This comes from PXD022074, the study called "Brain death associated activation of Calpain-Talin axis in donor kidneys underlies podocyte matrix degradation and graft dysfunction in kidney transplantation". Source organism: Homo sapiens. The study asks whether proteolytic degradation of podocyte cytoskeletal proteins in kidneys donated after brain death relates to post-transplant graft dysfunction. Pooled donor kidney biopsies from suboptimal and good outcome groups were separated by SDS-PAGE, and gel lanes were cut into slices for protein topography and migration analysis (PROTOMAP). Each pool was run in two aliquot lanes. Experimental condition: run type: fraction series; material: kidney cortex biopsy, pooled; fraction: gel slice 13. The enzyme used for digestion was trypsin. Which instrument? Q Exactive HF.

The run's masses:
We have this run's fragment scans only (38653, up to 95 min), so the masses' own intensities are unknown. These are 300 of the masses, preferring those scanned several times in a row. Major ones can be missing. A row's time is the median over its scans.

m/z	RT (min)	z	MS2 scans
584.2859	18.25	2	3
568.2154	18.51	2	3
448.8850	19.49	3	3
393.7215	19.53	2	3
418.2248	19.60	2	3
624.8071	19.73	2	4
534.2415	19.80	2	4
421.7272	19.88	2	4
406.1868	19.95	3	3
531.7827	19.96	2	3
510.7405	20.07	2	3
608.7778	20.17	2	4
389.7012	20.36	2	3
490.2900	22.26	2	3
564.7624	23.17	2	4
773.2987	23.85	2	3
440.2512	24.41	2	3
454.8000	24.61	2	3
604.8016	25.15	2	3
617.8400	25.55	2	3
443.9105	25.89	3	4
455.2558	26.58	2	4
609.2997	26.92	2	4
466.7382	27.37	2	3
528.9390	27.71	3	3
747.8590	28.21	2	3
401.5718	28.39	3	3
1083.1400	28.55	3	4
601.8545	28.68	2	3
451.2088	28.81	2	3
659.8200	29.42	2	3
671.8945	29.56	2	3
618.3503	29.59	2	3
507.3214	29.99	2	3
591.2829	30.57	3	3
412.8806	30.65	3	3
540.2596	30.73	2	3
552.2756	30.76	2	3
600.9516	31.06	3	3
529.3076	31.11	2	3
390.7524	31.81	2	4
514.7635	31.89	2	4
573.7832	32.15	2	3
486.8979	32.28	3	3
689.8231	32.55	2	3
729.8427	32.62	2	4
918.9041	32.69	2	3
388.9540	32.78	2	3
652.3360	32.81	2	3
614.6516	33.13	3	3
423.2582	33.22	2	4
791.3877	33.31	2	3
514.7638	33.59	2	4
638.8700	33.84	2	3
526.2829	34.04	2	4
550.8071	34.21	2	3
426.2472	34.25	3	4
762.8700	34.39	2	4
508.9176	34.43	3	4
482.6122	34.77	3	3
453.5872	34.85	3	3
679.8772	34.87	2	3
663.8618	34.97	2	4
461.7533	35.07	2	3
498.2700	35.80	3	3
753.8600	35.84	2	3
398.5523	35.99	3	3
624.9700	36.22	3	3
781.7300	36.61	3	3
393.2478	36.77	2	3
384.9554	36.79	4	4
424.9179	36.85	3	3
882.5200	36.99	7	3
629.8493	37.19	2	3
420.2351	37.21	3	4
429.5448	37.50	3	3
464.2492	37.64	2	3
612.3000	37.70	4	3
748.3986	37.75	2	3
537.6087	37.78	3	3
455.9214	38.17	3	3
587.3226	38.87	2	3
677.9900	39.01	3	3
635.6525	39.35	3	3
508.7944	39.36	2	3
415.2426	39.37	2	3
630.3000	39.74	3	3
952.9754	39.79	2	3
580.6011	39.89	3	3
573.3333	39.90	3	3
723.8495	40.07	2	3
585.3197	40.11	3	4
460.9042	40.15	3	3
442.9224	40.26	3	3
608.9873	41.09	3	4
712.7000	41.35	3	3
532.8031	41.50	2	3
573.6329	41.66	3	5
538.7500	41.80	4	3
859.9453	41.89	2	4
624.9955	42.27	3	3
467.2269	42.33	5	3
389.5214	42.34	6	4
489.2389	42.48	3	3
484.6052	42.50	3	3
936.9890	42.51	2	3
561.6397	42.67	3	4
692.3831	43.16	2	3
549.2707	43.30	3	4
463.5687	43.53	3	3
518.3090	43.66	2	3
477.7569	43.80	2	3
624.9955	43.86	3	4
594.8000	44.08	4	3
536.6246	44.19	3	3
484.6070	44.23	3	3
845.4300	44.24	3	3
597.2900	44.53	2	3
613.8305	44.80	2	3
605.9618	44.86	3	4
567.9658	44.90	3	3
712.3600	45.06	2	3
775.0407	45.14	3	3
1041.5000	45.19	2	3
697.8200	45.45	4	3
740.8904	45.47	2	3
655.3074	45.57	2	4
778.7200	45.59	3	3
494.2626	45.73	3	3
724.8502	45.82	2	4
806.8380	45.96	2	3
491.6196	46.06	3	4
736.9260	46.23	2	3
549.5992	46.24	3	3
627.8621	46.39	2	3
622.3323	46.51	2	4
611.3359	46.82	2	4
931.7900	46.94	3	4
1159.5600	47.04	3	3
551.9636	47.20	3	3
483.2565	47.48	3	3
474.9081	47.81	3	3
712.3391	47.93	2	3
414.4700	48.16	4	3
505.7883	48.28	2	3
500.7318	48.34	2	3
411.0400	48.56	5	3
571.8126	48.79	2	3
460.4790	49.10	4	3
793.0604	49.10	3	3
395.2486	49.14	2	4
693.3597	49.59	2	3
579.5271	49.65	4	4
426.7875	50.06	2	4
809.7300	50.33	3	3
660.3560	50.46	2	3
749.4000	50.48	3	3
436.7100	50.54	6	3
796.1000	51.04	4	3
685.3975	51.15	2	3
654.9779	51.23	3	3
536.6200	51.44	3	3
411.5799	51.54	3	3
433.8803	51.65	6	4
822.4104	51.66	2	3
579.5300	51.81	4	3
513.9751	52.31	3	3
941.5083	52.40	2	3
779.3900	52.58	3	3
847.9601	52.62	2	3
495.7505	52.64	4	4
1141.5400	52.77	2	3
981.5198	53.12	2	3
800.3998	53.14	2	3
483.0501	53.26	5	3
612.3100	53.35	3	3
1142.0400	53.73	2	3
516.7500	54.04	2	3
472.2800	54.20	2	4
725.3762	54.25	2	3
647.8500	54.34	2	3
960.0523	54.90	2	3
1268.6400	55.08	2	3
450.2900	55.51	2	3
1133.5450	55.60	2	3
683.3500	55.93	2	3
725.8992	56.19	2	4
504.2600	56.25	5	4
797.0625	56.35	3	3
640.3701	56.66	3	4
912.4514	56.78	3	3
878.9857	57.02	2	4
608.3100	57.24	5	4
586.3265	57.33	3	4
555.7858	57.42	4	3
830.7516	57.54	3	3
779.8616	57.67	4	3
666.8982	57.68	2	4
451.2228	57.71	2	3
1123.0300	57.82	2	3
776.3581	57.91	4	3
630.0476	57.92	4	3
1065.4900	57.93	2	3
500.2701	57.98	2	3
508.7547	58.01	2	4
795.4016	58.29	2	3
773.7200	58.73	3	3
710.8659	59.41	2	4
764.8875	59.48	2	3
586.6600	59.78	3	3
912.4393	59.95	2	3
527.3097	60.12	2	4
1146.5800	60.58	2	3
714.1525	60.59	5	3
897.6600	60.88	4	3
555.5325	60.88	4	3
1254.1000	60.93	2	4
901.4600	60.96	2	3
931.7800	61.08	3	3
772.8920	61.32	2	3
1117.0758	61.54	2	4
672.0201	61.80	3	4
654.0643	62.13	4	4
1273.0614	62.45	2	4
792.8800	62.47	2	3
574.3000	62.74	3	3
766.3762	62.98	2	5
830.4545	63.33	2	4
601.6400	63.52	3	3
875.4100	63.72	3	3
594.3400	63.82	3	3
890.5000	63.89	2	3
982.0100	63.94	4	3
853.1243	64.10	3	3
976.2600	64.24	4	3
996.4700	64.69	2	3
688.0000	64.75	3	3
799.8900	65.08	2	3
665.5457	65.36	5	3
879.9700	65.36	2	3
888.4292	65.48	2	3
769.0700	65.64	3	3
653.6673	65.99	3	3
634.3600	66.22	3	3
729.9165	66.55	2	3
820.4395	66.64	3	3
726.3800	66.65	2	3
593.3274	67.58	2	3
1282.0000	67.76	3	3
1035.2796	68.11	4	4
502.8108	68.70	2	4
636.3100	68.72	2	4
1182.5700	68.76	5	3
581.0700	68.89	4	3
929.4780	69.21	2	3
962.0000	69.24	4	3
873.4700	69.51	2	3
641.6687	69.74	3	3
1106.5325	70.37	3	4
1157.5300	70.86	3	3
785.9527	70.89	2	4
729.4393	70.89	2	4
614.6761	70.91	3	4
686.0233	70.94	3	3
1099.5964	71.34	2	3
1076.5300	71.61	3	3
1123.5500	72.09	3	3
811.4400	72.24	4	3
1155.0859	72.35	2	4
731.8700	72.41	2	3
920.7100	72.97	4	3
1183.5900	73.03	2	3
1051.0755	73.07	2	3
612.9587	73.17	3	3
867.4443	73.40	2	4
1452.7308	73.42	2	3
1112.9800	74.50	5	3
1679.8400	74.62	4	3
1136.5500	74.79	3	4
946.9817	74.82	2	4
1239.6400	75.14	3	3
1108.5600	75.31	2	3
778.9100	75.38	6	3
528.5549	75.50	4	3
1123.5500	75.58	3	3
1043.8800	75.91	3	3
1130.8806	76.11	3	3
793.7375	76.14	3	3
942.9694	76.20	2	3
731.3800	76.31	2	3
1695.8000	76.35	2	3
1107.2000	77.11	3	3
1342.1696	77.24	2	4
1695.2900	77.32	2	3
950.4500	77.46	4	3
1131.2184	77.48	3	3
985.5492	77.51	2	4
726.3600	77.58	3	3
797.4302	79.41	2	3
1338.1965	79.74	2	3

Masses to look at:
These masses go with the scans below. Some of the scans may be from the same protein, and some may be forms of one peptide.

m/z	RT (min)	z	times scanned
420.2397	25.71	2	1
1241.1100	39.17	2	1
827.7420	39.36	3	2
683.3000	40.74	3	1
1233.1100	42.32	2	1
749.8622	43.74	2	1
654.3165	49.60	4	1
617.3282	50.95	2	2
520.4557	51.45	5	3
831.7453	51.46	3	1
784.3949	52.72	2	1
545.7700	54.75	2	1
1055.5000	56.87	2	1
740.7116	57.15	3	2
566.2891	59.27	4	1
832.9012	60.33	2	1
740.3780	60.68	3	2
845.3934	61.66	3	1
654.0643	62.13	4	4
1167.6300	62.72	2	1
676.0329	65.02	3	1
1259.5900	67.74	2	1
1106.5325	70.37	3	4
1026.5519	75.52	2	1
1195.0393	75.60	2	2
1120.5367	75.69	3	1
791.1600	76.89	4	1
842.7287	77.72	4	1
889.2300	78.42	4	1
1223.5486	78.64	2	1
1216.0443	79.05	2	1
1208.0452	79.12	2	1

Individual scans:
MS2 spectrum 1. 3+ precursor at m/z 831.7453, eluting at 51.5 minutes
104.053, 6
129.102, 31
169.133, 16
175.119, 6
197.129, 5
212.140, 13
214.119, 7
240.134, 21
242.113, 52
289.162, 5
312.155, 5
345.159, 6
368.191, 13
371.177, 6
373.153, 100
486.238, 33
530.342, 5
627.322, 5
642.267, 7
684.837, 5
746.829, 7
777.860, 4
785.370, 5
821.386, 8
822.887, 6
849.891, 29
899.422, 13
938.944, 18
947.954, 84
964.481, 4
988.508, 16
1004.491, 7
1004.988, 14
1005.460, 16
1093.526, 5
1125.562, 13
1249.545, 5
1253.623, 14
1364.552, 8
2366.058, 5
Putative peptide: (+27.99)-NVMLLPVGSADDGAHSQNEKLNR [90%]
Labelled peaks:
* 175.119 = y1
* 289.162 = y2
* 530.342 = y4
* 988.508 = y8
* 1253.623 = y11
* 627.322 = y11++
* 684.837 = y12++
* 777.860 = y14++
* 821.386 = y15++
* 849.891 = y16++
* 899.422 = y17++
* 947.954 = y18++
* 1004.491 = y19++
* 242.113 = b2
* 373.153 = b3
* 486.238 = b4
* 1125.562 = b11
* 938.944 = y18-H2O++
* 214.119 = a2
* 345.159 = a3
* 169.133 = int PV-CO
* 197.129 = int PV
* 104.053 = imm(M)
* 1004.988 = y19++ isotope

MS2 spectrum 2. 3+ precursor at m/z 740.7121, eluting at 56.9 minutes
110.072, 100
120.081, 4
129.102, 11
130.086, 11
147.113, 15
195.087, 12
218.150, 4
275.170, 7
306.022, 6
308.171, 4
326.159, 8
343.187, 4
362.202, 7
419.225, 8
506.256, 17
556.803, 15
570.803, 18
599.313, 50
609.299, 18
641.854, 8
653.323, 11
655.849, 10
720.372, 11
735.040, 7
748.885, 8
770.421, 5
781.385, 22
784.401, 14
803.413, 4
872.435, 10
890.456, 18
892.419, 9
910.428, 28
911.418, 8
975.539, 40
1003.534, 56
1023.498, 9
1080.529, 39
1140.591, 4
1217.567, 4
Putative peptide: WRYPSLSLHGIEGAFSGSGAK [99%]
Labelled peaks:
* 147.113 = y1
* 218.150 = y2
* 275.170 = y3
* 362.202 = y4
* 419.225 = y5
* 653.323 = y7
* 781.385 = y9
* 910.428 = y10
* 1023.498 = y11
* 1080.529 = y12
* 1217.567 = y13
* 609.299 = y13++
* 343.187 = b2
* 506.256 = b3
* 803.413 = b6
* 890.456 = b7
* 1003.534 = b8
* 1140.591 = b9
* 570.803 = b9++
* 599.313 = b10++
* 655.849 = b11++
* 720.372 = b12++
* 748.885 = b13++
* 784.401 = b14++
* 129.102 = y1-H2O
* 130.086 = y1-NH3
* 892.419 = y10-H2O
* 326.159 = b2-NH3
* 872.435 = b7-H2O
* 975.539 = a8
* 735.040 = parent-NH3+++
* 195.087 = int HG
* 308.171 = int LHG
* 110.072 = imm(H)
* 120.081 = imm(F)

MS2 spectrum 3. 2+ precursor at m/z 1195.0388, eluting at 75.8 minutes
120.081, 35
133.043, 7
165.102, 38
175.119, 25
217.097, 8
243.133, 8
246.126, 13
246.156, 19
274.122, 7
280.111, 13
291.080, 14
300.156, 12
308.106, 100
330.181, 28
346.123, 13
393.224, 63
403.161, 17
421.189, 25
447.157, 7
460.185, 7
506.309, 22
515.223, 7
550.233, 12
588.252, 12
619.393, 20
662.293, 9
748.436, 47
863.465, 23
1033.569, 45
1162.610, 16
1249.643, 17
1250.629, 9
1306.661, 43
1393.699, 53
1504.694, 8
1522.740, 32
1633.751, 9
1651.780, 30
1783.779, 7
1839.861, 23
Putative peptide: FC(+57.02)LEGMEESGSEGLDELIFAR [99%]
Labelled peaks:
* 175.119 = y1
* 246.156 = y2
* 393.224 = y3
* 506.309 = y4
* 619.393 = y5
* 748.436 = y6
* 863.465 = y7
* 1033.569 = y9
* 1162.610 = y10
* 1249.643 = y11
* 1306.661 = y12
* 1393.699 = y13
* 1522.740 = y14
* 1651.780 = y15
* 308.106 = b2
* 421.189 = b3
* 550.233 = b4
* 280.111 = a2
* 243.133 = int LE
* 246.126 = int C(+57.02)L-CO
* 274.122 = int C(+57.02)L
* 300.156 = int LEG
* 346.123 = int EES
* 447.157 = int EGME
* 460.185 = int C(+57.02)LEG
* 120.081 = imm(F)
* 133.043 = imm(C(cam))

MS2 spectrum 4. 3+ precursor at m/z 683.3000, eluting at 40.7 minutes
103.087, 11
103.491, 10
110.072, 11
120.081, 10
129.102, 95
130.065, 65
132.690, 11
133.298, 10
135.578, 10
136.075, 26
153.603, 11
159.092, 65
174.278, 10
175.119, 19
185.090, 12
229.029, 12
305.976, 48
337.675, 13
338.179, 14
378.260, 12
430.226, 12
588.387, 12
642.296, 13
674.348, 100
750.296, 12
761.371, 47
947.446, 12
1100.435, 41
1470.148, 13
Putative peptide: GEYRDYSNDWSPSDTVR picked at isotope +1 [90%]
Labelled peaks:
* 175.119 = y1
* 674.348 = y6
* 337.675 = y6++
* 761.371 = y7
* 947.446 = y8
* 1100.435 = b9
* 185.090 = int SP
* 136.075 = imm(Y)
* 159.092 = imm(W)
* 338.179 = y6++ isotope

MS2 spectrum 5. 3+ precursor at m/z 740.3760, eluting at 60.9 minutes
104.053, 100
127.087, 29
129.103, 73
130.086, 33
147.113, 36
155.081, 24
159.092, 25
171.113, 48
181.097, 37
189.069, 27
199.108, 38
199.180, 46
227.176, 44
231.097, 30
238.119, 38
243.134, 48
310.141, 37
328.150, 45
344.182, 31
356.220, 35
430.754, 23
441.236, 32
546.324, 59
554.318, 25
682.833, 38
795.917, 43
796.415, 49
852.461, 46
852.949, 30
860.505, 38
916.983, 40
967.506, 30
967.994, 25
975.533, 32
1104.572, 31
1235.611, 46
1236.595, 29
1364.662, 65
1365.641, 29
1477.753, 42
Putative peptide: MGPTELLIEMEDWKGDKVK [99%]
Labelled peaks:
* 147.113 = y1
* 546.324 = y5
* 860.505 = y7
* 430.754 = y7++
* 975.533 = y8
* 1104.572 = y9
* 1235.611 = y10
* 1364.662 = y11
* 682.833 = y11++
* 1477.753 = y12
* 795.917 = y13++
* 852.461 = y14++
* 916.983 = y15++
* 967.506 = y16++
* 189.069 = b2
* 129.103 = y1-H2O
* 130.086 = y1-NH3
* 127.087 = int GP-CO
* 155.081 = int GP
* 171.113 = int PT-CO
* 181.097 = int PT-H2O
* 199.108 = int PT
* 199.180 = int LL-CO
* 227.176 = int LL
* 231.097 = int TE
* 243.134 = int EL
* 310.141 = int PTE-H2O
* 328.150 = int PTE
* 344.182 = int TEL
* 356.220 = int ELL
* 441.236 = int PTEL
* 554.318 = int PTELL
* 104.053 = imm(M)
* 159.092 = imm(W)
* 796.415 = y13++ isotope

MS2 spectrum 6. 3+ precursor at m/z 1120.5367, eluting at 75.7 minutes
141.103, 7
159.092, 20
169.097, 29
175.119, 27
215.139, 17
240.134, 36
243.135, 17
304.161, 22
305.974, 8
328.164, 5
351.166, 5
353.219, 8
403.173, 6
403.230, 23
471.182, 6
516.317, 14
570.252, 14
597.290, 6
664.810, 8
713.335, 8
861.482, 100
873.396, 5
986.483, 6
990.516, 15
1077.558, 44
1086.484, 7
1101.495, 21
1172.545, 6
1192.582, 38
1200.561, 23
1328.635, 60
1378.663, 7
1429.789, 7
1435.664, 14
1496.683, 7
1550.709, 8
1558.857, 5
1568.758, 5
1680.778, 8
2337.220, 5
Putative peptide: (+42.01)-TVC(+57.02)IYGHLDVQPAALEDGWDSEPFTLVER [50%]
Labelled peaks:
* 175.119 = y1
* 304.161 = y2
* 403.230 = y3
* 516.317 = y4
* 861.482 = y7
* 990.516 = y8
* 1077.558 = y9
* 1192.582 = y10
* 1378.663 = y11
* 1435.664 = y12
* 1550.709 = y13
* 243.135 = b2
* 403.173 = b3
* 873.396 = b7
* 986.483 = b8
* 1101.495 = b9
* 1200.561 = b10
* 1328.635 = b11
* 664.810 = b11++
* 713.335 = b12++
* 215.139 = a2
* 141.103 = int PA-CO
* 169.097 = int PA
* 240.134 = int PAA
* 353.219 = int PAAL
* 597.290 = int PAALED
* 159.092 = imm(W)

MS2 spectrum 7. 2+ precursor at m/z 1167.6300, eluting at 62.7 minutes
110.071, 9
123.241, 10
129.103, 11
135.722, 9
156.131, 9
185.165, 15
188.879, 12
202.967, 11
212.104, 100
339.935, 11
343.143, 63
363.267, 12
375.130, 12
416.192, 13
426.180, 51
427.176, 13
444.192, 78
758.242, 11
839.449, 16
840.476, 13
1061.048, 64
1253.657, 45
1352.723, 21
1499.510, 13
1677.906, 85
Putative peptide: LVPNMTPEVVGEQVTSYLTKK picked at isotope +1 [90%]
Labelled peaks:
* 840.476 = y7
* 1253.657 = y11
* 1352.723 = y12
* 1677.906 = y15
* 839.449 = y15++
* 1061.048 = y19++
* 185.165 = a2
* 343.143 = int PNM

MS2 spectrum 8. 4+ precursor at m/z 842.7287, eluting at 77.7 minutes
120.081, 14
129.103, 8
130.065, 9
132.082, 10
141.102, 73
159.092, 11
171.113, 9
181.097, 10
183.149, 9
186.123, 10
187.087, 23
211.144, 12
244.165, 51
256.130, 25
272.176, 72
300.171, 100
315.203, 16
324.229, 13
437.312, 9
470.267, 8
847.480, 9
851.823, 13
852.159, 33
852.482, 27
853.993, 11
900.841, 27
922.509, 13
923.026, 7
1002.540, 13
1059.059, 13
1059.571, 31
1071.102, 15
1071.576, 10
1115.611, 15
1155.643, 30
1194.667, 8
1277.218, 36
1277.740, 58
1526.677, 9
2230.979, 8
Putative peptide: LWLGPTFPLLILC(+57.02)HPDIIRPITSASAAVAPK [90%]
Labelled peaks:
* 244.165 = y2
* 315.203 = y3
* 853.993 = y17++
* 922.509 = y18++
* 1002.540 = y19++
* 1115.611 = y21++
* 1277.218 = y24++
* 851.823 = y24+++
* 900.841 = y25+++
* 300.171 = b2
* 470.267 = b4
* 129.103 = y1-H2O
* 272.176 = a2
* 171.113 = int LG
* 183.149 = int PL-CO
* 211.144 = int PL
* 256.130 = int GPT
* 324.229 = int PLL
* 437.312 = int PLLI
* 120.081 = imm(F)
* 159.092 = imm(W)
* 852.159 = y24+++ isotope

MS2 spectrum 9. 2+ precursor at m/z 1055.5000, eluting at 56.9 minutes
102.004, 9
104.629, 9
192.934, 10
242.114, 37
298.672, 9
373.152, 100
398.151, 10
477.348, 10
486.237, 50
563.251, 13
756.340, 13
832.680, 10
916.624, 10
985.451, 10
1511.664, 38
Putative peptide: (+27.99)-NVMLLPVGSADDGAHSQNEK [40%]
Labelled peaks:
* 985.451 = y9
* 1511.664 = y15
* 756.340 = y15++
* 242.114 = b2
* 373.152 = b3
* 486.237 = b4

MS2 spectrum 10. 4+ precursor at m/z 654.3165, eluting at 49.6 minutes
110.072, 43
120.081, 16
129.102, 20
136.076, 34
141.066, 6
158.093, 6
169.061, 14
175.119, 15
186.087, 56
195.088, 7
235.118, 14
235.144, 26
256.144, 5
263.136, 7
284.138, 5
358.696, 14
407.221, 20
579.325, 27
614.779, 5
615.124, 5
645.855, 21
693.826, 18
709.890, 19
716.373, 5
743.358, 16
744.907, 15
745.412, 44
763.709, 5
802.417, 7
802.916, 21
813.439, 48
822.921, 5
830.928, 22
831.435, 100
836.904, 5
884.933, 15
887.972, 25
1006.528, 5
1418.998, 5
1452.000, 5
Putative peptide: VYM(+15.99)GHGGKPWVSDFSHPHYLAGR [90%]
Labelled peaks:
* 175.119 = y1
* 579.325 = y5
* 716.373 = y6
* 358.696 = y6++
* 813.439 = y7
* 407.221 = y7++
* 693.826 = y12++
* 743.358 = y13++
* 884.933 = y15++
* 263.136 = b2
* 158.093 = y1-NH3
* 235.144 = a2
* 195.088 = int GH
* 235.118 = int HP
* 256.144 = int PW-CO
* 284.138 = int PW
* 110.072 = imm(H)
* 120.081 = imm(F)
* 136.076 = imm(Y)

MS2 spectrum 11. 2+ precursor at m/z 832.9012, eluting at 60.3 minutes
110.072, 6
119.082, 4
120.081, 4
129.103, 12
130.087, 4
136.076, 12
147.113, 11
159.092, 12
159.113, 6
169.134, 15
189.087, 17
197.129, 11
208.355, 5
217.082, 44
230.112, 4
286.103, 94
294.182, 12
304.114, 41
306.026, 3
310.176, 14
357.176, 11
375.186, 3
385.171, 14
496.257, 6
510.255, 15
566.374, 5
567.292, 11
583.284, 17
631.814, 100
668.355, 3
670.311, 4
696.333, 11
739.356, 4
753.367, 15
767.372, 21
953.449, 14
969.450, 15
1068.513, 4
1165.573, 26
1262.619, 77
Putative peptide: SESVPPVTDWAWYK [99%]
Labelled peaks:
* 147.113 = y1
* 310.176 = y2
* 496.257 = y3
* 567.292 = y4
* 753.367 = y5
* 969.450 = y7
* 1068.513 = y8
* 1165.573 = y9
* 583.284 = y9++
* 1262.619 = y10
* 631.814 = y10++
* 217.082 = b2
* 304.114 = b3
* 129.103 = y1-H2O
* 130.087 = y1-NH3
* 286.103 = b3-H2O
* 385.171 = b4-H2O
* 189.087 = a2
* 169.134 = int VP-CO
* 197.129 = int VP
* 294.182 = int VPP
* 510.255 = int PPVTD
* 696.333 = int PPVTDW
* 136.076 = imm(Y)
* 159.092 = imm(W)

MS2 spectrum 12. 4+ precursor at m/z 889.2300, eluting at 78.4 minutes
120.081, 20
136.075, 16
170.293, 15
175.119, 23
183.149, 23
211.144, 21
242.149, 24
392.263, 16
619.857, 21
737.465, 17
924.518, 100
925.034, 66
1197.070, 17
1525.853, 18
Putative peptide: GALMSAFSPEKLNEMVPLISQAC(+57.02)DLLLAHLKR picked at isotope +1 [55%]
Labelled peaks:
* 175.119 = y1
* 737.465 = y6
* 619.857 = y10++
* 924.518 = y16++
* 242.149 = b3
* 183.149 = int PL-CO
* 211.144 = int PL
* 120.081 = imm(F)

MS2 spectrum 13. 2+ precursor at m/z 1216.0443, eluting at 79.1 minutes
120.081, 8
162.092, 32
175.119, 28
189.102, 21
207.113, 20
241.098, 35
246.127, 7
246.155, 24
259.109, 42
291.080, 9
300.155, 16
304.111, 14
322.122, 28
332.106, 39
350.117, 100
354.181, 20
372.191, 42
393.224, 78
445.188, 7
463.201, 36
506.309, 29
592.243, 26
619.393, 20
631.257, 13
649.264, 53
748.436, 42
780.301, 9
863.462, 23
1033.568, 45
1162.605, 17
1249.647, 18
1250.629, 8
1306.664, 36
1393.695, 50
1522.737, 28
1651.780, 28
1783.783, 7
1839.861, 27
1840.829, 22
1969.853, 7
Compared with scan 3, the neutral mass is about 42.01 Da heavier. Recurring here: scan 3's y7, y9, y10, y11, y12, y13, y14 and y15. Shifted by that mass: scan 3's b2 to 350.117, b3 to 463.201, b4 to 592.243.
Putative peptide: (+42.01)-FC(+57.02)LEGMEESGSEGLDELIFAR [85%]
Labelled peaks:
* 175.119 = y1
* 246.155 = y2
* 393.224 = y3
* 506.309 = y4
* 619.393 = y5
* 748.436 = y6
* 863.462 = y7
* 1033.568 = y9
* 1162.605 = y10
* 1249.647 = y11
* 1306.664 = y12
* 1393.695 = y13
* 1522.737 = y14
* 1651.780 = y15
* 350.117 = b2
* 463.201 = b3
* 592.243 = b4
* 649.264 = b5
* 780.301 = b6
* 332.106 = b2-H2O
* 445.188 = b3-H2O
* 631.257 = b5-H2O
* 162.092 = a1
* 322.122 = a2
* 300.155 = int LEG
* 120.081 = imm(F)

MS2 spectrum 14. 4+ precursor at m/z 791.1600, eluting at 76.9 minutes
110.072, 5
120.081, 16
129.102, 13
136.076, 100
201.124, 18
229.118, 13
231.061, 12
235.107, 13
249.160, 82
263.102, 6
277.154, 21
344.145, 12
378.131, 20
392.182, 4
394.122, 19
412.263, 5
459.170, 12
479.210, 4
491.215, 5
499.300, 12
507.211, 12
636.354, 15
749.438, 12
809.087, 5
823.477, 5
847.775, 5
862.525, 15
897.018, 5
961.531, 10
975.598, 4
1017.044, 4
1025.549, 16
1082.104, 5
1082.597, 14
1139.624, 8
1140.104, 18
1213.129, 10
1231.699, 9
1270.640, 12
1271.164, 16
Putative peptide: LYDDIDFDIEEFAKDVGAQILLHSHKK picked at isotope +2 [90%]; alternatively LYDDIDFDIEEFAKDVGAQ(+0.98)ILLHSHKK picked at isotope +1 [10%]
The extra dalton could be deamidation or an isotope peak.
Labelled peaks (best match):
* 412.263 = y3
* 499.300 = y4
* 636.354 = y5
* 749.438 = y6
* 862.525 = y7
* 975.598 = y8
* 1025.549 = y18++
* 1082.104 = y19++
* 1139.624 = y20++
* 1213.129 = y21++
* 809.087 = y21+++
* 1270.640 = y22++
* 277.154 = b2
* 392.182 = b3
* 507.211 = b4
* 129.102 = y1-H2O
* 1017.044 = y18-NH3++
* 249.160 = a2
* 479.210 = a4
* 201.124 = int DI-CO
* 229.118 = int DI
* 231.061 = int DD
* 235.107 = int DF-CO
* 263.102 = int DF
* 344.145 = int DDI
* 394.122 = int YDD
* 459.170 = int DDID
* 491.215 = int DIDF
* 110.072 = imm(H)
* 120.081 = imm(F)
* 136.076 = imm(Y)
* 1082.597 = y19++ isotope

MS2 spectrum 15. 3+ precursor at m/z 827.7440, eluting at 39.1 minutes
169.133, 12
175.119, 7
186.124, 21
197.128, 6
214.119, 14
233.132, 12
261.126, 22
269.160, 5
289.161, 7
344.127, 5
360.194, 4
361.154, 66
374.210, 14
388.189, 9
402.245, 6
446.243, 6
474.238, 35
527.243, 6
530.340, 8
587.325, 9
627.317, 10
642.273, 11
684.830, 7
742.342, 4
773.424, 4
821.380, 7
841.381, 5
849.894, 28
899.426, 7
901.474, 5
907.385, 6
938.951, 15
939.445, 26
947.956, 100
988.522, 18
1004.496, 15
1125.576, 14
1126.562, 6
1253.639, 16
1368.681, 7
Compared with scan 1, this peptide measures about 12.00 Da lighter. Recurring here: that scan's y11, y11++, y12++, y15++, y16++, y17++, y18++ and y19++. Moved by the same mass: scan 1's b3 to 361.154, b4 to 474.238.
Putative peptide: NVM(+15.99)LLPVGSADDGAHSQNEKLNR [99%]
Labelled peaks:
* 175.119 = y1
* 289.161 = y2
* 402.245 = y3
* 530.340 = y4
* 773.424 = y6
* 901.474 = y7
* 988.522 = y8
* 1125.576 = y9
* 1253.639 = y11
* 627.317 = y11++
* 1368.681 = y12
* 684.830 = y12++
* 742.342 = y13++
* 821.380 = y15++
* 849.894 = y16++
* 899.426 = y17++
* 947.956 = y18++
* 1004.496 = y19++
* 214.119 = b2
* 361.154 = b3
* 474.238 = b4
* 587.325 = b5
* 841.381 = y16-NH3++
* 938.951 = y18-H2O++
* 939.445 = y18-NH3++
* 344.127 = b3-NH3
* 186.124 = a2
* 446.243 = a4
* 169.133 = int PV-CO
* 197.128 = int PV
* 233.132 = int M(+15.99)L-CO
* 261.126 = int M(+15.99)L
* 360.194 = int VM(+15.99)L
* 374.210 = int M(+15.99)LL
* 527.243 = int PVGSAD

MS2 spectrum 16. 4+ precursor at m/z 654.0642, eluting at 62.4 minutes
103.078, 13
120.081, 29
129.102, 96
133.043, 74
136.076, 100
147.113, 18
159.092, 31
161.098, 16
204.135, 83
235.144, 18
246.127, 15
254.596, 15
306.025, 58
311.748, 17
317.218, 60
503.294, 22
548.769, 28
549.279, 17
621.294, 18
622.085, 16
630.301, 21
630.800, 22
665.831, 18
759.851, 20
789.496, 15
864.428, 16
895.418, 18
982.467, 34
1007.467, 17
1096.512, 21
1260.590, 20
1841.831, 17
Putative peptide: KDTFFKDVDYVC(+57.02)ISDNYWLGK [90%]
Labelled peaks:
* 147.113 = y1
* 204.135 = y2
* 317.218 = y3
* 503.294 = y4
* 895.418 = y7
* 982.467 = y8
* 548.769 = b9++
* 630.301 = b10++
* 759.851 = b12++
* 129.102 = y1-H2O
* 621.294 = b5-H2O
* 864.428 = b7-H2O
* 120.081 = imm(F)
* 133.043 = imm(C(cam))
* 136.076 = imm(Y)
* 159.092 = imm(W)
* 630.800 = b10++ isotope

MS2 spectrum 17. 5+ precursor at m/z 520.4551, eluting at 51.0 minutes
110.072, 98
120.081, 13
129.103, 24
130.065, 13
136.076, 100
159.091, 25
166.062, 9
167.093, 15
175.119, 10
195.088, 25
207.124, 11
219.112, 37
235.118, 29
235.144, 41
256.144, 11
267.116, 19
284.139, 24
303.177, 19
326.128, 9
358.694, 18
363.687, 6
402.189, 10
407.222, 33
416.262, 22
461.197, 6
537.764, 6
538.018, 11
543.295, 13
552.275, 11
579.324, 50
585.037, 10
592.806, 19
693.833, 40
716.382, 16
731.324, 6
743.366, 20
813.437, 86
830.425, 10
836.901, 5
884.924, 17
Compared with scan 10, this peptide measures about 16.00 Da lighter. Recurring here: that scan's y5, y6, y6++, y7, y7++, y12++, y13++ and y15++.
Putative peptide: VYMGHGGKPWVSDFSHPHYLAGR [90%]
Labelled peaks:
* 175.119 = y1
* 303.177 = y3
* 416.262 = y4
* 579.324 = y5
* 716.382 = y6
* 358.694 = y6++
* 813.437 = y7
* 407.222 = y7++
* 592.806 = y10++
* 693.833 = y12++
* 743.366 = y13++
* 884.924 = y15++
* 235.144 = a2
* 167.093 = int GH-CO
* 195.088 = int GH
* 207.124 = int HP-CO
* 235.118 = int HP
* 256.144 = int PW-CO
* 284.139 = int PW
* 326.128 = int MGH
* 110.072 = imm(H)
* 120.081 = imm(F)
* 136.076 = imm(Y)
* 159.091 = imm(W)

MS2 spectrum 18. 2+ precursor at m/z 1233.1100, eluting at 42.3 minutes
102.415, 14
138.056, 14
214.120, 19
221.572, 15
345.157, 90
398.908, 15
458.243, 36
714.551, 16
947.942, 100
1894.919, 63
Relative to scan 15, the neutral mass is about 16.00 Da lighter. Shared peaks include scan 15's b2 and y18++. Shifted by that mass: scan 15's b3 to 345.157, b4 to 458.243.
Putative peptide: NVMLLPVGSADDGAHSQNEKLNR [60%]
Labelled peaks:
* 1894.919 = y18
* 947.942 = y18++
* 214.120 = b2
* 345.157 = b3
* 458.243 = b4

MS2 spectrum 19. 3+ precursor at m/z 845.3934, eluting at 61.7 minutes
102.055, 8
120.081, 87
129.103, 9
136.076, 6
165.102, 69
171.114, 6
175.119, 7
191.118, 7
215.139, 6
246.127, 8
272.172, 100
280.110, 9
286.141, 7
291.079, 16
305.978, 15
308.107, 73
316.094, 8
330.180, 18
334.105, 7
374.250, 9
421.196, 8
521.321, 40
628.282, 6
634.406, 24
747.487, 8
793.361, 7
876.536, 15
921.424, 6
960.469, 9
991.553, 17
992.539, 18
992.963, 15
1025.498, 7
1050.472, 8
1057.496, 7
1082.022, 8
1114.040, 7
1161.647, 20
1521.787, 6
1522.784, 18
Putative peptide: FC(+57.02)LEGM(+15.99)EESGSEGLDELIFARK picked at isotope +1 [90%]
Labelled peaks:
* 374.250 = y3
* 521.321 = y4
* 634.406 = y5
* 747.487 = y6
* 876.536 = y7
* 991.553 = y8
* 1161.647 = y10
* 1521.787 = y14
* 308.107 = b2
* 421.196 = b3
* 129.103 = y1-H2O
* 280.110 = a2
* 171.114 = int GL
* 286.141 = int GLD
* 316.094 = int EGM(+15.99)-H2O
* 334.105 = int EGM(+15.99)
* 102.055 = imm(E)
* 120.081 = imm(F)
* 1522.784 = y14 isotope

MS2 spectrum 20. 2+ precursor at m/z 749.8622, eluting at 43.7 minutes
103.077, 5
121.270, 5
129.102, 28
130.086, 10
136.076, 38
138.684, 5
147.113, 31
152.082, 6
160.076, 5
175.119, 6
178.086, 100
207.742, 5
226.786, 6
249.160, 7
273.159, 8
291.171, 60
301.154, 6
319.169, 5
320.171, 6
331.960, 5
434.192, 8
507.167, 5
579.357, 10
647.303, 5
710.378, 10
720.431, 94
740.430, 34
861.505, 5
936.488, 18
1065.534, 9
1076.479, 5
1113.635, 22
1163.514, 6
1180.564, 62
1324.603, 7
Putative peptide: (+42.01)-YIDENQDRYIK [70%]
Labelled peaks:
* 147.113 = y1
* 579.357 = y4
* 936.488 = y7
* 1065.534 = y8
* 1180.564 = y9
* 319.169 = b2
* 434.192 = b3
* 1076.479 = b8
* 129.102 = y1-H2O
* 130.086 = y1-NH3
* 1163.514 = y9-NH3
* 301.154 = b2-H2O
* 178.086 = a1
* 291.171 = a2
* 320.171 = int RY
* 136.076 = imm(Y)

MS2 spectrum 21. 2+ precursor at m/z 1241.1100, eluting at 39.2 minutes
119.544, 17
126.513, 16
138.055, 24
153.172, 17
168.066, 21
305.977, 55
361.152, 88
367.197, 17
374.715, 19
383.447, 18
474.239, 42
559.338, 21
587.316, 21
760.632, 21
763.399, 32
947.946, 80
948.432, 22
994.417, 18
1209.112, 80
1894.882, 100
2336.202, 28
Same neutral mass as scan 15, in a different charge state and at about the same time. Shared peaks include scan 15's b3, b4, b5 and y18++.
Putative peptide: NVM(+15.99)LLPVGSADDGAHSQNEKLNR [60%]
Labelled peaks:
* 1894.882 = y18
* 947.946 = y18++
* 361.152 = b3
* 474.239 = b4
* 587.316 = b5

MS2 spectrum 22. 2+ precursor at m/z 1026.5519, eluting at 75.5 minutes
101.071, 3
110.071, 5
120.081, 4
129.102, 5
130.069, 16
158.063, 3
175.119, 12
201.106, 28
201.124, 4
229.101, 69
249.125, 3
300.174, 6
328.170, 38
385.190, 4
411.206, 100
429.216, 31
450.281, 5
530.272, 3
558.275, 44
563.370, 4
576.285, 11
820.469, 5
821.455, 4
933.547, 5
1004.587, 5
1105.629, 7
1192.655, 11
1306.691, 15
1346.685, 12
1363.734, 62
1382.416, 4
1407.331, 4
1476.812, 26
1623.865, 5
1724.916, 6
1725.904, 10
Putative peptide: (+26.02)-MAVTFIGNSTAIQELFKR [90%]
Labelled peaks:
* 175.119 = y1
* 450.281 = y3
* 563.370 = y4
* 820.469 = y6
* 933.547 = y7
* 1004.587 = y8
* 1105.629 = y9
* 1192.655 = y10
* 1306.691 = y11
* 1363.734 = y12
* 1476.812 = y13
* 1623.865 = y14
* 1724.916 = y15
* 158.063 = b1
* 229.101 = b2
* 328.170 = b3
* 429.216 = b4
* 576.285 = b5
* 1346.685 = y12-NH3
* 411.206 = b4-H2O
* 558.275 = b5-H2O
* 130.069 = a1
* 201.106 = a2
* 300.174 = a3
* 201.124 = int VT
* 249.125 = int TF
* 101.071 = imm(Q)
* 120.081 = imm(F)

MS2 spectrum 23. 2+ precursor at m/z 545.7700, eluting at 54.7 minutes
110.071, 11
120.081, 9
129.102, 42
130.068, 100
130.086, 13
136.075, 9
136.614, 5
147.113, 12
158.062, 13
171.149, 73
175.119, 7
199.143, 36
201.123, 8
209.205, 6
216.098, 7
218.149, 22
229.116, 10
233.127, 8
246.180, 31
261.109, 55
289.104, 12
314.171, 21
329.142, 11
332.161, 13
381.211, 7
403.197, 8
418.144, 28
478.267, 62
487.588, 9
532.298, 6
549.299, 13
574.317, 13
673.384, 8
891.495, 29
Putative peptide: (+26.02)-MMEVAAADVK [90%]
Labelled peaks:
* 147.113 = y1
* 246.180 = y2
* 574.317 = y6
* 673.384 = y7
* 158.062 = b1
* 289.104 = b2
* 418.144 = b3
* 129.102 = y1-H2O
* 130.086 = y1-NH3
* 130.068 = a1
* 261.109 = a2
* 329.142 = int AAAD

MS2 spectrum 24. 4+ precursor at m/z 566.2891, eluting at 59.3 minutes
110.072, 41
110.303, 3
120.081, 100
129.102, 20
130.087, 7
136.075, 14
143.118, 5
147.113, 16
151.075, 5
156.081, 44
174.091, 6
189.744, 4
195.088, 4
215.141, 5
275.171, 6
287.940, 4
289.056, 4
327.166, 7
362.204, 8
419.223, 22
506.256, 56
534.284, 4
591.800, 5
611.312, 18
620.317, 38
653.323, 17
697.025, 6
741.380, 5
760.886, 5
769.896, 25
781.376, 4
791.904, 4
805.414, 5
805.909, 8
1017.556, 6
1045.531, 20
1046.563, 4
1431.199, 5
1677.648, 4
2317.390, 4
Against scan 2, this peptide measures about 42.01 Da heavier. Recurring here: that scan's y1, y3, y4, y5, y7 and y9. Shifted by that mass, divided by the ion's charge: that scan's b8 to 1045.531, b9++ to 591.800, b10++ to 620.317, b12++ to 741.380, b13++ to 769.896.
Putative peptide: (+42.01)-WRYPSLSLHGIEGAFSGSGAK [70%]
Labelled peaks:
* 147.113 = y1
* 275.171 = y3
* 362.204 = y4
* 419.223 = y5
* 506.256 = y6
* 653.323 = y7
* 327.166 = y7++
* 781.376 = y9
* 1045.531 = b8
* 591.800 = b9++
* 620.317 = b10++
* 741.380 = b12++
* 769.896 = b13++
* 805.414 = b14++
* 129.102 = y1-H2O
* 130.087 = y1-NH3
* 611.312 = b10-H2O++
* 760.886 = b13-H2O++
* 1017.556 = a8
* 195.088 = int HG
* 110.072 = imm(H)
* 120.081 = imm(F)
* 136.075 = imm(Y)
* 805.909 = b14++ isotope

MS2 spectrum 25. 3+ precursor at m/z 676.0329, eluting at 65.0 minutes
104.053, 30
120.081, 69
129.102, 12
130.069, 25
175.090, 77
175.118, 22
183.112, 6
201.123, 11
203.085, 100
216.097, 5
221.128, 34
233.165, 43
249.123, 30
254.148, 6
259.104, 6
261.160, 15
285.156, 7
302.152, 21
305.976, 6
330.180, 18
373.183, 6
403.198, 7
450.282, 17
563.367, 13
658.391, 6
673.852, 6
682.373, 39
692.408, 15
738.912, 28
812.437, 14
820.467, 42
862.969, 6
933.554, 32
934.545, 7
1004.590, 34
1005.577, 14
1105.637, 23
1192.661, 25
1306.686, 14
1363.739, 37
Compared with scan 22, this peptide measures about 26.01 Da lighter. Shared peaks include scan 22's y3, y4, y6, y7, y8, y9, y10 and y12. Shifted by that mass: that scan's b2 to 203.085, b3 to 302.152, b4 to 403.198.
Putative peptide: MAVTFIGNSTAIQELFKR [99%]
Labelled peaks:
* 175.118 = y1
* 450.282 = y3
* 563.367 = y4
* 692.408 = y5
* 820.467 = y6
* 933.554 = y7
* 1004.590 = y8
* 1105.637 = y9
* 1192.661 = y10
* 1363.739 = y12
* 682.373 = y12++
* 738.912 = y13++
* 812.437 = y14++
* 862.969 = y15++
* 203.085 = b2
* 302.152 = b3
* 403.198 = b4
* 673.852 = y12-NH3++
* 175.090 = a2
* 183.112 = int VT-H2O
* 201.123 = int VT
* 221.128 = int TF-CO
* 233.165 = int FI-CO
* 249.123 = int TF
* 259.104 = int GNS
* 261.160 = int FI
* 285.156 = int IGN
* 104.053 = imm(M)
* 120.081 = imm(F)

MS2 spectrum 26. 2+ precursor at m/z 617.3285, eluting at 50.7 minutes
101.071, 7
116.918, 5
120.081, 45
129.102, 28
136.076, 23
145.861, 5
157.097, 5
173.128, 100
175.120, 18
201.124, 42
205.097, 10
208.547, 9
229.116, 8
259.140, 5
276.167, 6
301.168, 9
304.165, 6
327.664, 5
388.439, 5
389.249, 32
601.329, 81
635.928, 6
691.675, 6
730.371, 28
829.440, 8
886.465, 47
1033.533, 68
Putative peptide: TVFGVEPDLTR [99%]
Labelled peaks:
* 175.120 = y1
* 276.167 = y2
* 389.249 = y3
* 601.329 = y5
* 301.168 = y5++
* 829.440 = y7
* 886.465 = y8
* 1033.533 = y9
* 201.124 = b2
* 730.371 = b7
* 259.140 = y2-NH3
* 173.128 = a2
* 129.102 = int GV-CO
* 157.097 = int GV
* 205.097 = int FG
* 304.165 = int VFG
* 120.081 = imm(F)

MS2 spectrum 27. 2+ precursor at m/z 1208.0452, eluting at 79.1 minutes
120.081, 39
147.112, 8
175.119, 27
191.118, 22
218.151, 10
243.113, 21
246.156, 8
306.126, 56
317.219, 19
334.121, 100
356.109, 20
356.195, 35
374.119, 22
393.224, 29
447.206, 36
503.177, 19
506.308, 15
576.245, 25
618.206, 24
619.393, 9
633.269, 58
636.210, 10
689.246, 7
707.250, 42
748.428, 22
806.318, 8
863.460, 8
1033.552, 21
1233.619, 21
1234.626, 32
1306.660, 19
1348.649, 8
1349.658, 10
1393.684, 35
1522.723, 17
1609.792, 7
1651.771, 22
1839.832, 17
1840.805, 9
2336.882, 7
Compared with scan 3, the neutral mass is about 26.01 Da heavier. The peaks in common include scan 3's y5, y6, y7, y9, y12, y13, y14 and y15. Moved by the same mass: that scan's b2 to 334.121, b3 to 447.206, b4 to 576.245.
Putative peptide: (+26.02)-FC(+57.02)LEGMEESGSEGLDELIFAR [90%]
Labelled peaks:
* 175.119 = y1
* 246.156 = y2
* 393.224 = y3
* 506.308 = y4
* 619.393 = y5
* 748.428 = y6
* 863.460 = y7
* 1033.552 = y9
* 1306.660 = y12
* 1393.684 = y13
* 1522.723 = y14
* 1651.771 = y15
* 1839.832 = y17
* 334.121 = b2
* 447.206 = b3
* 576.245 = b4
* 633.269 = b5
* 306.126 = a2
* 120.081 = imm(F)

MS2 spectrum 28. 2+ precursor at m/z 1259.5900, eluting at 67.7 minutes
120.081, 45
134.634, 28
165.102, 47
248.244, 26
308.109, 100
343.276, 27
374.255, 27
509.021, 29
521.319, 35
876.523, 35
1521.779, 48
Putative peptide: FC(+57.02)LEGMEESGSEGLDELIFARK picked at isotope +1 [60%]
Labelled peaks:
* 374.255 = y3
* 521.319 = y4
* 876.523 = y7
* 1521.779 = y14
* 308.109 = b2
* 120.081 = imm(F)

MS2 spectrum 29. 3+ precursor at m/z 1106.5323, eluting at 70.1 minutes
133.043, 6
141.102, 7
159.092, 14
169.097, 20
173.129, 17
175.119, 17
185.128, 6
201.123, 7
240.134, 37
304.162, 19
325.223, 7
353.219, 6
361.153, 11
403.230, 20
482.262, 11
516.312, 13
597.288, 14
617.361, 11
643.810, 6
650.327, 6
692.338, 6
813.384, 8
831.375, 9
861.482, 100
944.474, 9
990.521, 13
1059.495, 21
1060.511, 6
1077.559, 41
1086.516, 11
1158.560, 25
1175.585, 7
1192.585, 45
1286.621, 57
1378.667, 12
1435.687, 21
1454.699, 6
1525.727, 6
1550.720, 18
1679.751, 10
Putative peptide: TVC(+57.02)IYGHLDVQPAALEDGWDSEPFTLVER [99%]
Labelled peaks:
* 175.119 = y1
* 304.162 = y2
* 403.230 = y3
* 516.312 = y4
* 617.361 = y5
* 861.482 = y7
* 990.521 = y8
* 1077.559 = y9
* 1192.585 = y10
* 1378.667 = y11
* 1435.687 = y12
* 1550.720 = y13
* 1679.751 = y14
* 201.123 = b2
* 361.153 = b3
* 831.375 = b7
* 944.474 = b8
* 1059.495 = b9
* 1158.560 = b10
* 1286.621 = b11
* 643.810 = b11++
* 692.338 = b12++
* 1454.699 = b13
* 1525.727 = b14
* 173.129 = a2
* 141.102 = int PA-CO
* 169.097 = int PA
* 185.128 = int AL
* 240.134 = int PAA
* 353.219 = int PAAL
* 482.262 = int PAALE
* 597.288 = int PAALED
* 133.043 = imm(C(cam))
* 159.092 = imm(W)

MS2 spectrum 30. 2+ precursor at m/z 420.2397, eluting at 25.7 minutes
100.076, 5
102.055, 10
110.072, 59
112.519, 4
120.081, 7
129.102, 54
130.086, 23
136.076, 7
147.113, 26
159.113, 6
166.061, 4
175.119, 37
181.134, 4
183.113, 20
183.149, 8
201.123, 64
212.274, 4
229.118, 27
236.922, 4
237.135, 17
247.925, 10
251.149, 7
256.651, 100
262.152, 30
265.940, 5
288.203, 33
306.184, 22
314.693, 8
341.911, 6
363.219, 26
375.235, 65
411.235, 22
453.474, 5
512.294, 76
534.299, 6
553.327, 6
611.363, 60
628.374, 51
Putative peptide: EVVHLSR [98%]
Labelled peaks:
* 175.119 = y1
* 262.152 = y2
* 375.235 = y3
* 512.294 = y4
* 256.651 = y4++
* 611.363 = y5
* 306.184 = y5++
* 229.118 = b2
* 102.055 = a1
* 201.123 = a2
* 411.235 = parent-H2O++
* 237.135 = int VH
* 251.149 = int HL
* 110.072 = imm(H)

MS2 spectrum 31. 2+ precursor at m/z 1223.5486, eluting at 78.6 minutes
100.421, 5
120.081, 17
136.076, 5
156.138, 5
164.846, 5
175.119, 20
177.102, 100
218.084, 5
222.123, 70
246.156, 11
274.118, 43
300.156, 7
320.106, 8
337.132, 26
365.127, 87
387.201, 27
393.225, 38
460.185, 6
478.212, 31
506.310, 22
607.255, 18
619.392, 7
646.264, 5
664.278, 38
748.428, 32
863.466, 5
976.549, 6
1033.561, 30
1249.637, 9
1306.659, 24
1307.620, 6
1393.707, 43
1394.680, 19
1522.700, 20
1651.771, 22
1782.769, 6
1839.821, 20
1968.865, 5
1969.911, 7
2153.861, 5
Compared with scan 3, this peptide measures about 57.02 Da heavier. Shared peaks include scan 3's y5, y6, y7, y9, y11, y12, y13 and y15. Moved by the same mass: that scan's b2 to 365.127, b3 to 478.212, b4 to 607.255.
Putative peptide: (+57.02)-FC(+57.02)LEGMEESGSEGLDELIFAR [90%]
Labelled peaks:
* 175.119 = y1
* 246.156 = y2
* 393.225 = y3
* 506.310 = y4
* 619.392 = y5
* 748.428 = y6
* 863.466 = y7
* 976.549 = y8
* 1033.561 = y9
* 1249.637 = y11
* 1306.659 = y12
* 1393.707 = y13
* 1651.771 = y15
* 1839.821 = y17
* 1968.865 = y18
* 365.127 = b2
* 478.212 = b3
* 607.255 = b4
* 664.278 = b5
* 646.264 = b5-H2O
* 177.102 = a1
* 337.132 = a2
* 300.156 = int LEG
* 460.185 = int C(+57.02)LEG
* 120.081 = imm(F)

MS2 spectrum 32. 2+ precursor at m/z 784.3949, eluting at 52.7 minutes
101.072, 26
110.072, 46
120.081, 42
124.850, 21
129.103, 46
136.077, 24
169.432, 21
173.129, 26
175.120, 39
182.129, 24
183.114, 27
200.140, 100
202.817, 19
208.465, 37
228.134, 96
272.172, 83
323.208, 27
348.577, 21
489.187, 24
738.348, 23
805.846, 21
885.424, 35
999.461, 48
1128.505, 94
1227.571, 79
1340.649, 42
Putative peptide: QVLVENFSNFTNR [99%]
Labelled peaks:
* 175.120 = y1
* 738.348 = y6
* 885.424 = y7
* 999.461 = y8
* 1128.505 = y9
* 1227.571 = y10
* 1340.649 = y11
* 228.134 = b2
* 323.208 = b3-H2O
* 101.072 = a1
* 200.140 = a2
* 120.081 = imm(F)

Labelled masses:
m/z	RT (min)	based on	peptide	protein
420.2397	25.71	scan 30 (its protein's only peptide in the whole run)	EVVHLSR	THNSL2 (rests on one peptide)
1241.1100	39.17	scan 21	NVM(+15.99)LLPVGSADDGAHSQNEKLNR (uncertain)	CNDP2, if the peptide is right
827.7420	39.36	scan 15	NVM(+15.99)LLPVGSADDGAHSQNEKLNR	CNDP2
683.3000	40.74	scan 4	GEYRDYSNDWSPSDTVR picked at isotope +1	VIPAS39
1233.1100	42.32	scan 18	NVMLLPVGSADDGAHSQNEKLNR (uncertain)	CNDP2, if the peptide is right
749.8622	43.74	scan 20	(+42.01)-YIDENQDRYIK (uncertain)	CNDP2, if the peptide is right
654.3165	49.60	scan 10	VYM(+15.99)GHGGKPWVSDFSHPHYLAGR	CNDP2
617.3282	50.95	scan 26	TVFGVEPDLTR	CNDP2
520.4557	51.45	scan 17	VYMGHGGKPWVSDFSHPHYLAGR	CNDP2
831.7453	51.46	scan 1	(+27.99)-NVMLLPVGSADDGAHSQNEKLNR	CNDP2
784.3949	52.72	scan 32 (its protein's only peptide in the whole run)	QVLVENFSNFTNR	TBXAS1 (rests on one peptide)
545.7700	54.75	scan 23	(+26.02)-MMEVAAADVK	CNDP2
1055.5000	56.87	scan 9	(+27.99)-NVMLLPVGSADDGAHSQNEK (only a guess)	CNDP2, if the peptide is right
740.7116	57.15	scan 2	WRYPSLSLHGIEGAFSGSGAK	CNDP2
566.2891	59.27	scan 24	(+42.01)-WRYPSLSLHGIEGAFSGSGAK (uncertain)	CNDP2, if the peptide is right
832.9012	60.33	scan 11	SESVPPVTDWAWYK	BSG
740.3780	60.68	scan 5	MGPTELLIEMEDWKGDKVK	FGB
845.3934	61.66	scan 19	FC(+57.02)LEGM(+15.99)EESGSEGLDELIFARK picked at isotope +1	CNDP2
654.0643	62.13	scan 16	KDTFFKDVDYVC(+57.02)ISDNYWLGK	CNDP2
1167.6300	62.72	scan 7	LVPNMTPEVVGEQVTSYLTKK picked at isotope +1	CNDP2
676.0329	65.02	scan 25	MAVTFIGNSTAIQELFKR	TUBB
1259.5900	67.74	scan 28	FC(+57.02)LEGMEESGSEGLDELIFARK picked at isotope +1 (uncertain)	CNDP2, if the peptide is right
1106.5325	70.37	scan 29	TVC(+57.02)IYGHLDVQPAALEDGWDSEPFTLVER	CNDP2
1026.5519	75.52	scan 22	(+26.02)-MAVTFIGNSTAIQELFKR	TUBB
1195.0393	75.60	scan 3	FC(+57.02)LEGMEESGSEGLDELIFAR	CNDP2
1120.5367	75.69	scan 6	(+42.01)-TVC(+57.02)IYGHLDVQPAALEDGWDSEPFTLVER (uncertain)	CNDP2, if the peptide is right
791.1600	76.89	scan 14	LYDDIDFDIEEFAKDVGAQILLHSHKK picked at isotope +2	CNDP2
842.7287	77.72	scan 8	LWLGPTFPLLILC(+57.02)HPDIIRPITSASAAVAPK	CYP4F11
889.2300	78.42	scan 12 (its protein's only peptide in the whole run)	GALMSAFSPEKLNEMVPLISQAC(+57.02)DLLLAHLKR picked at isotope +1 (uncertain)	TBXAS1, if the peptide is right (rests on one peptide)
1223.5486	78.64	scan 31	(+57.02)-FC(+57.02)LEGMEESGSEGLDELIFAR	CNDP2
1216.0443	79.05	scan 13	(+42.01)-FC(+57.02)LEGMEESGSEGLDELIFAR	CNDP2
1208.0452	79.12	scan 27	(+26.02)-FC(+57.02)LEGMEESGSEGLDELIFAR	CNDP2

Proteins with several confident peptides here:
- Scans 1, 2, 3, 7, 10, 13, 14, 15, 16, 17, 19, 23, 26, 27, 29 and 31: 11 peptides of Cytosolic non-specific dipeptidase (CNDP2, Q96KP4). These scans cover residues 44-53, 93-121, 160-201, 276-302, 309-329, 344-364, 376-398, 403-413 and 431-453 of its 475 residues. Scans 6, 9, 18, 20, 21, 24 and 28 may belong here too.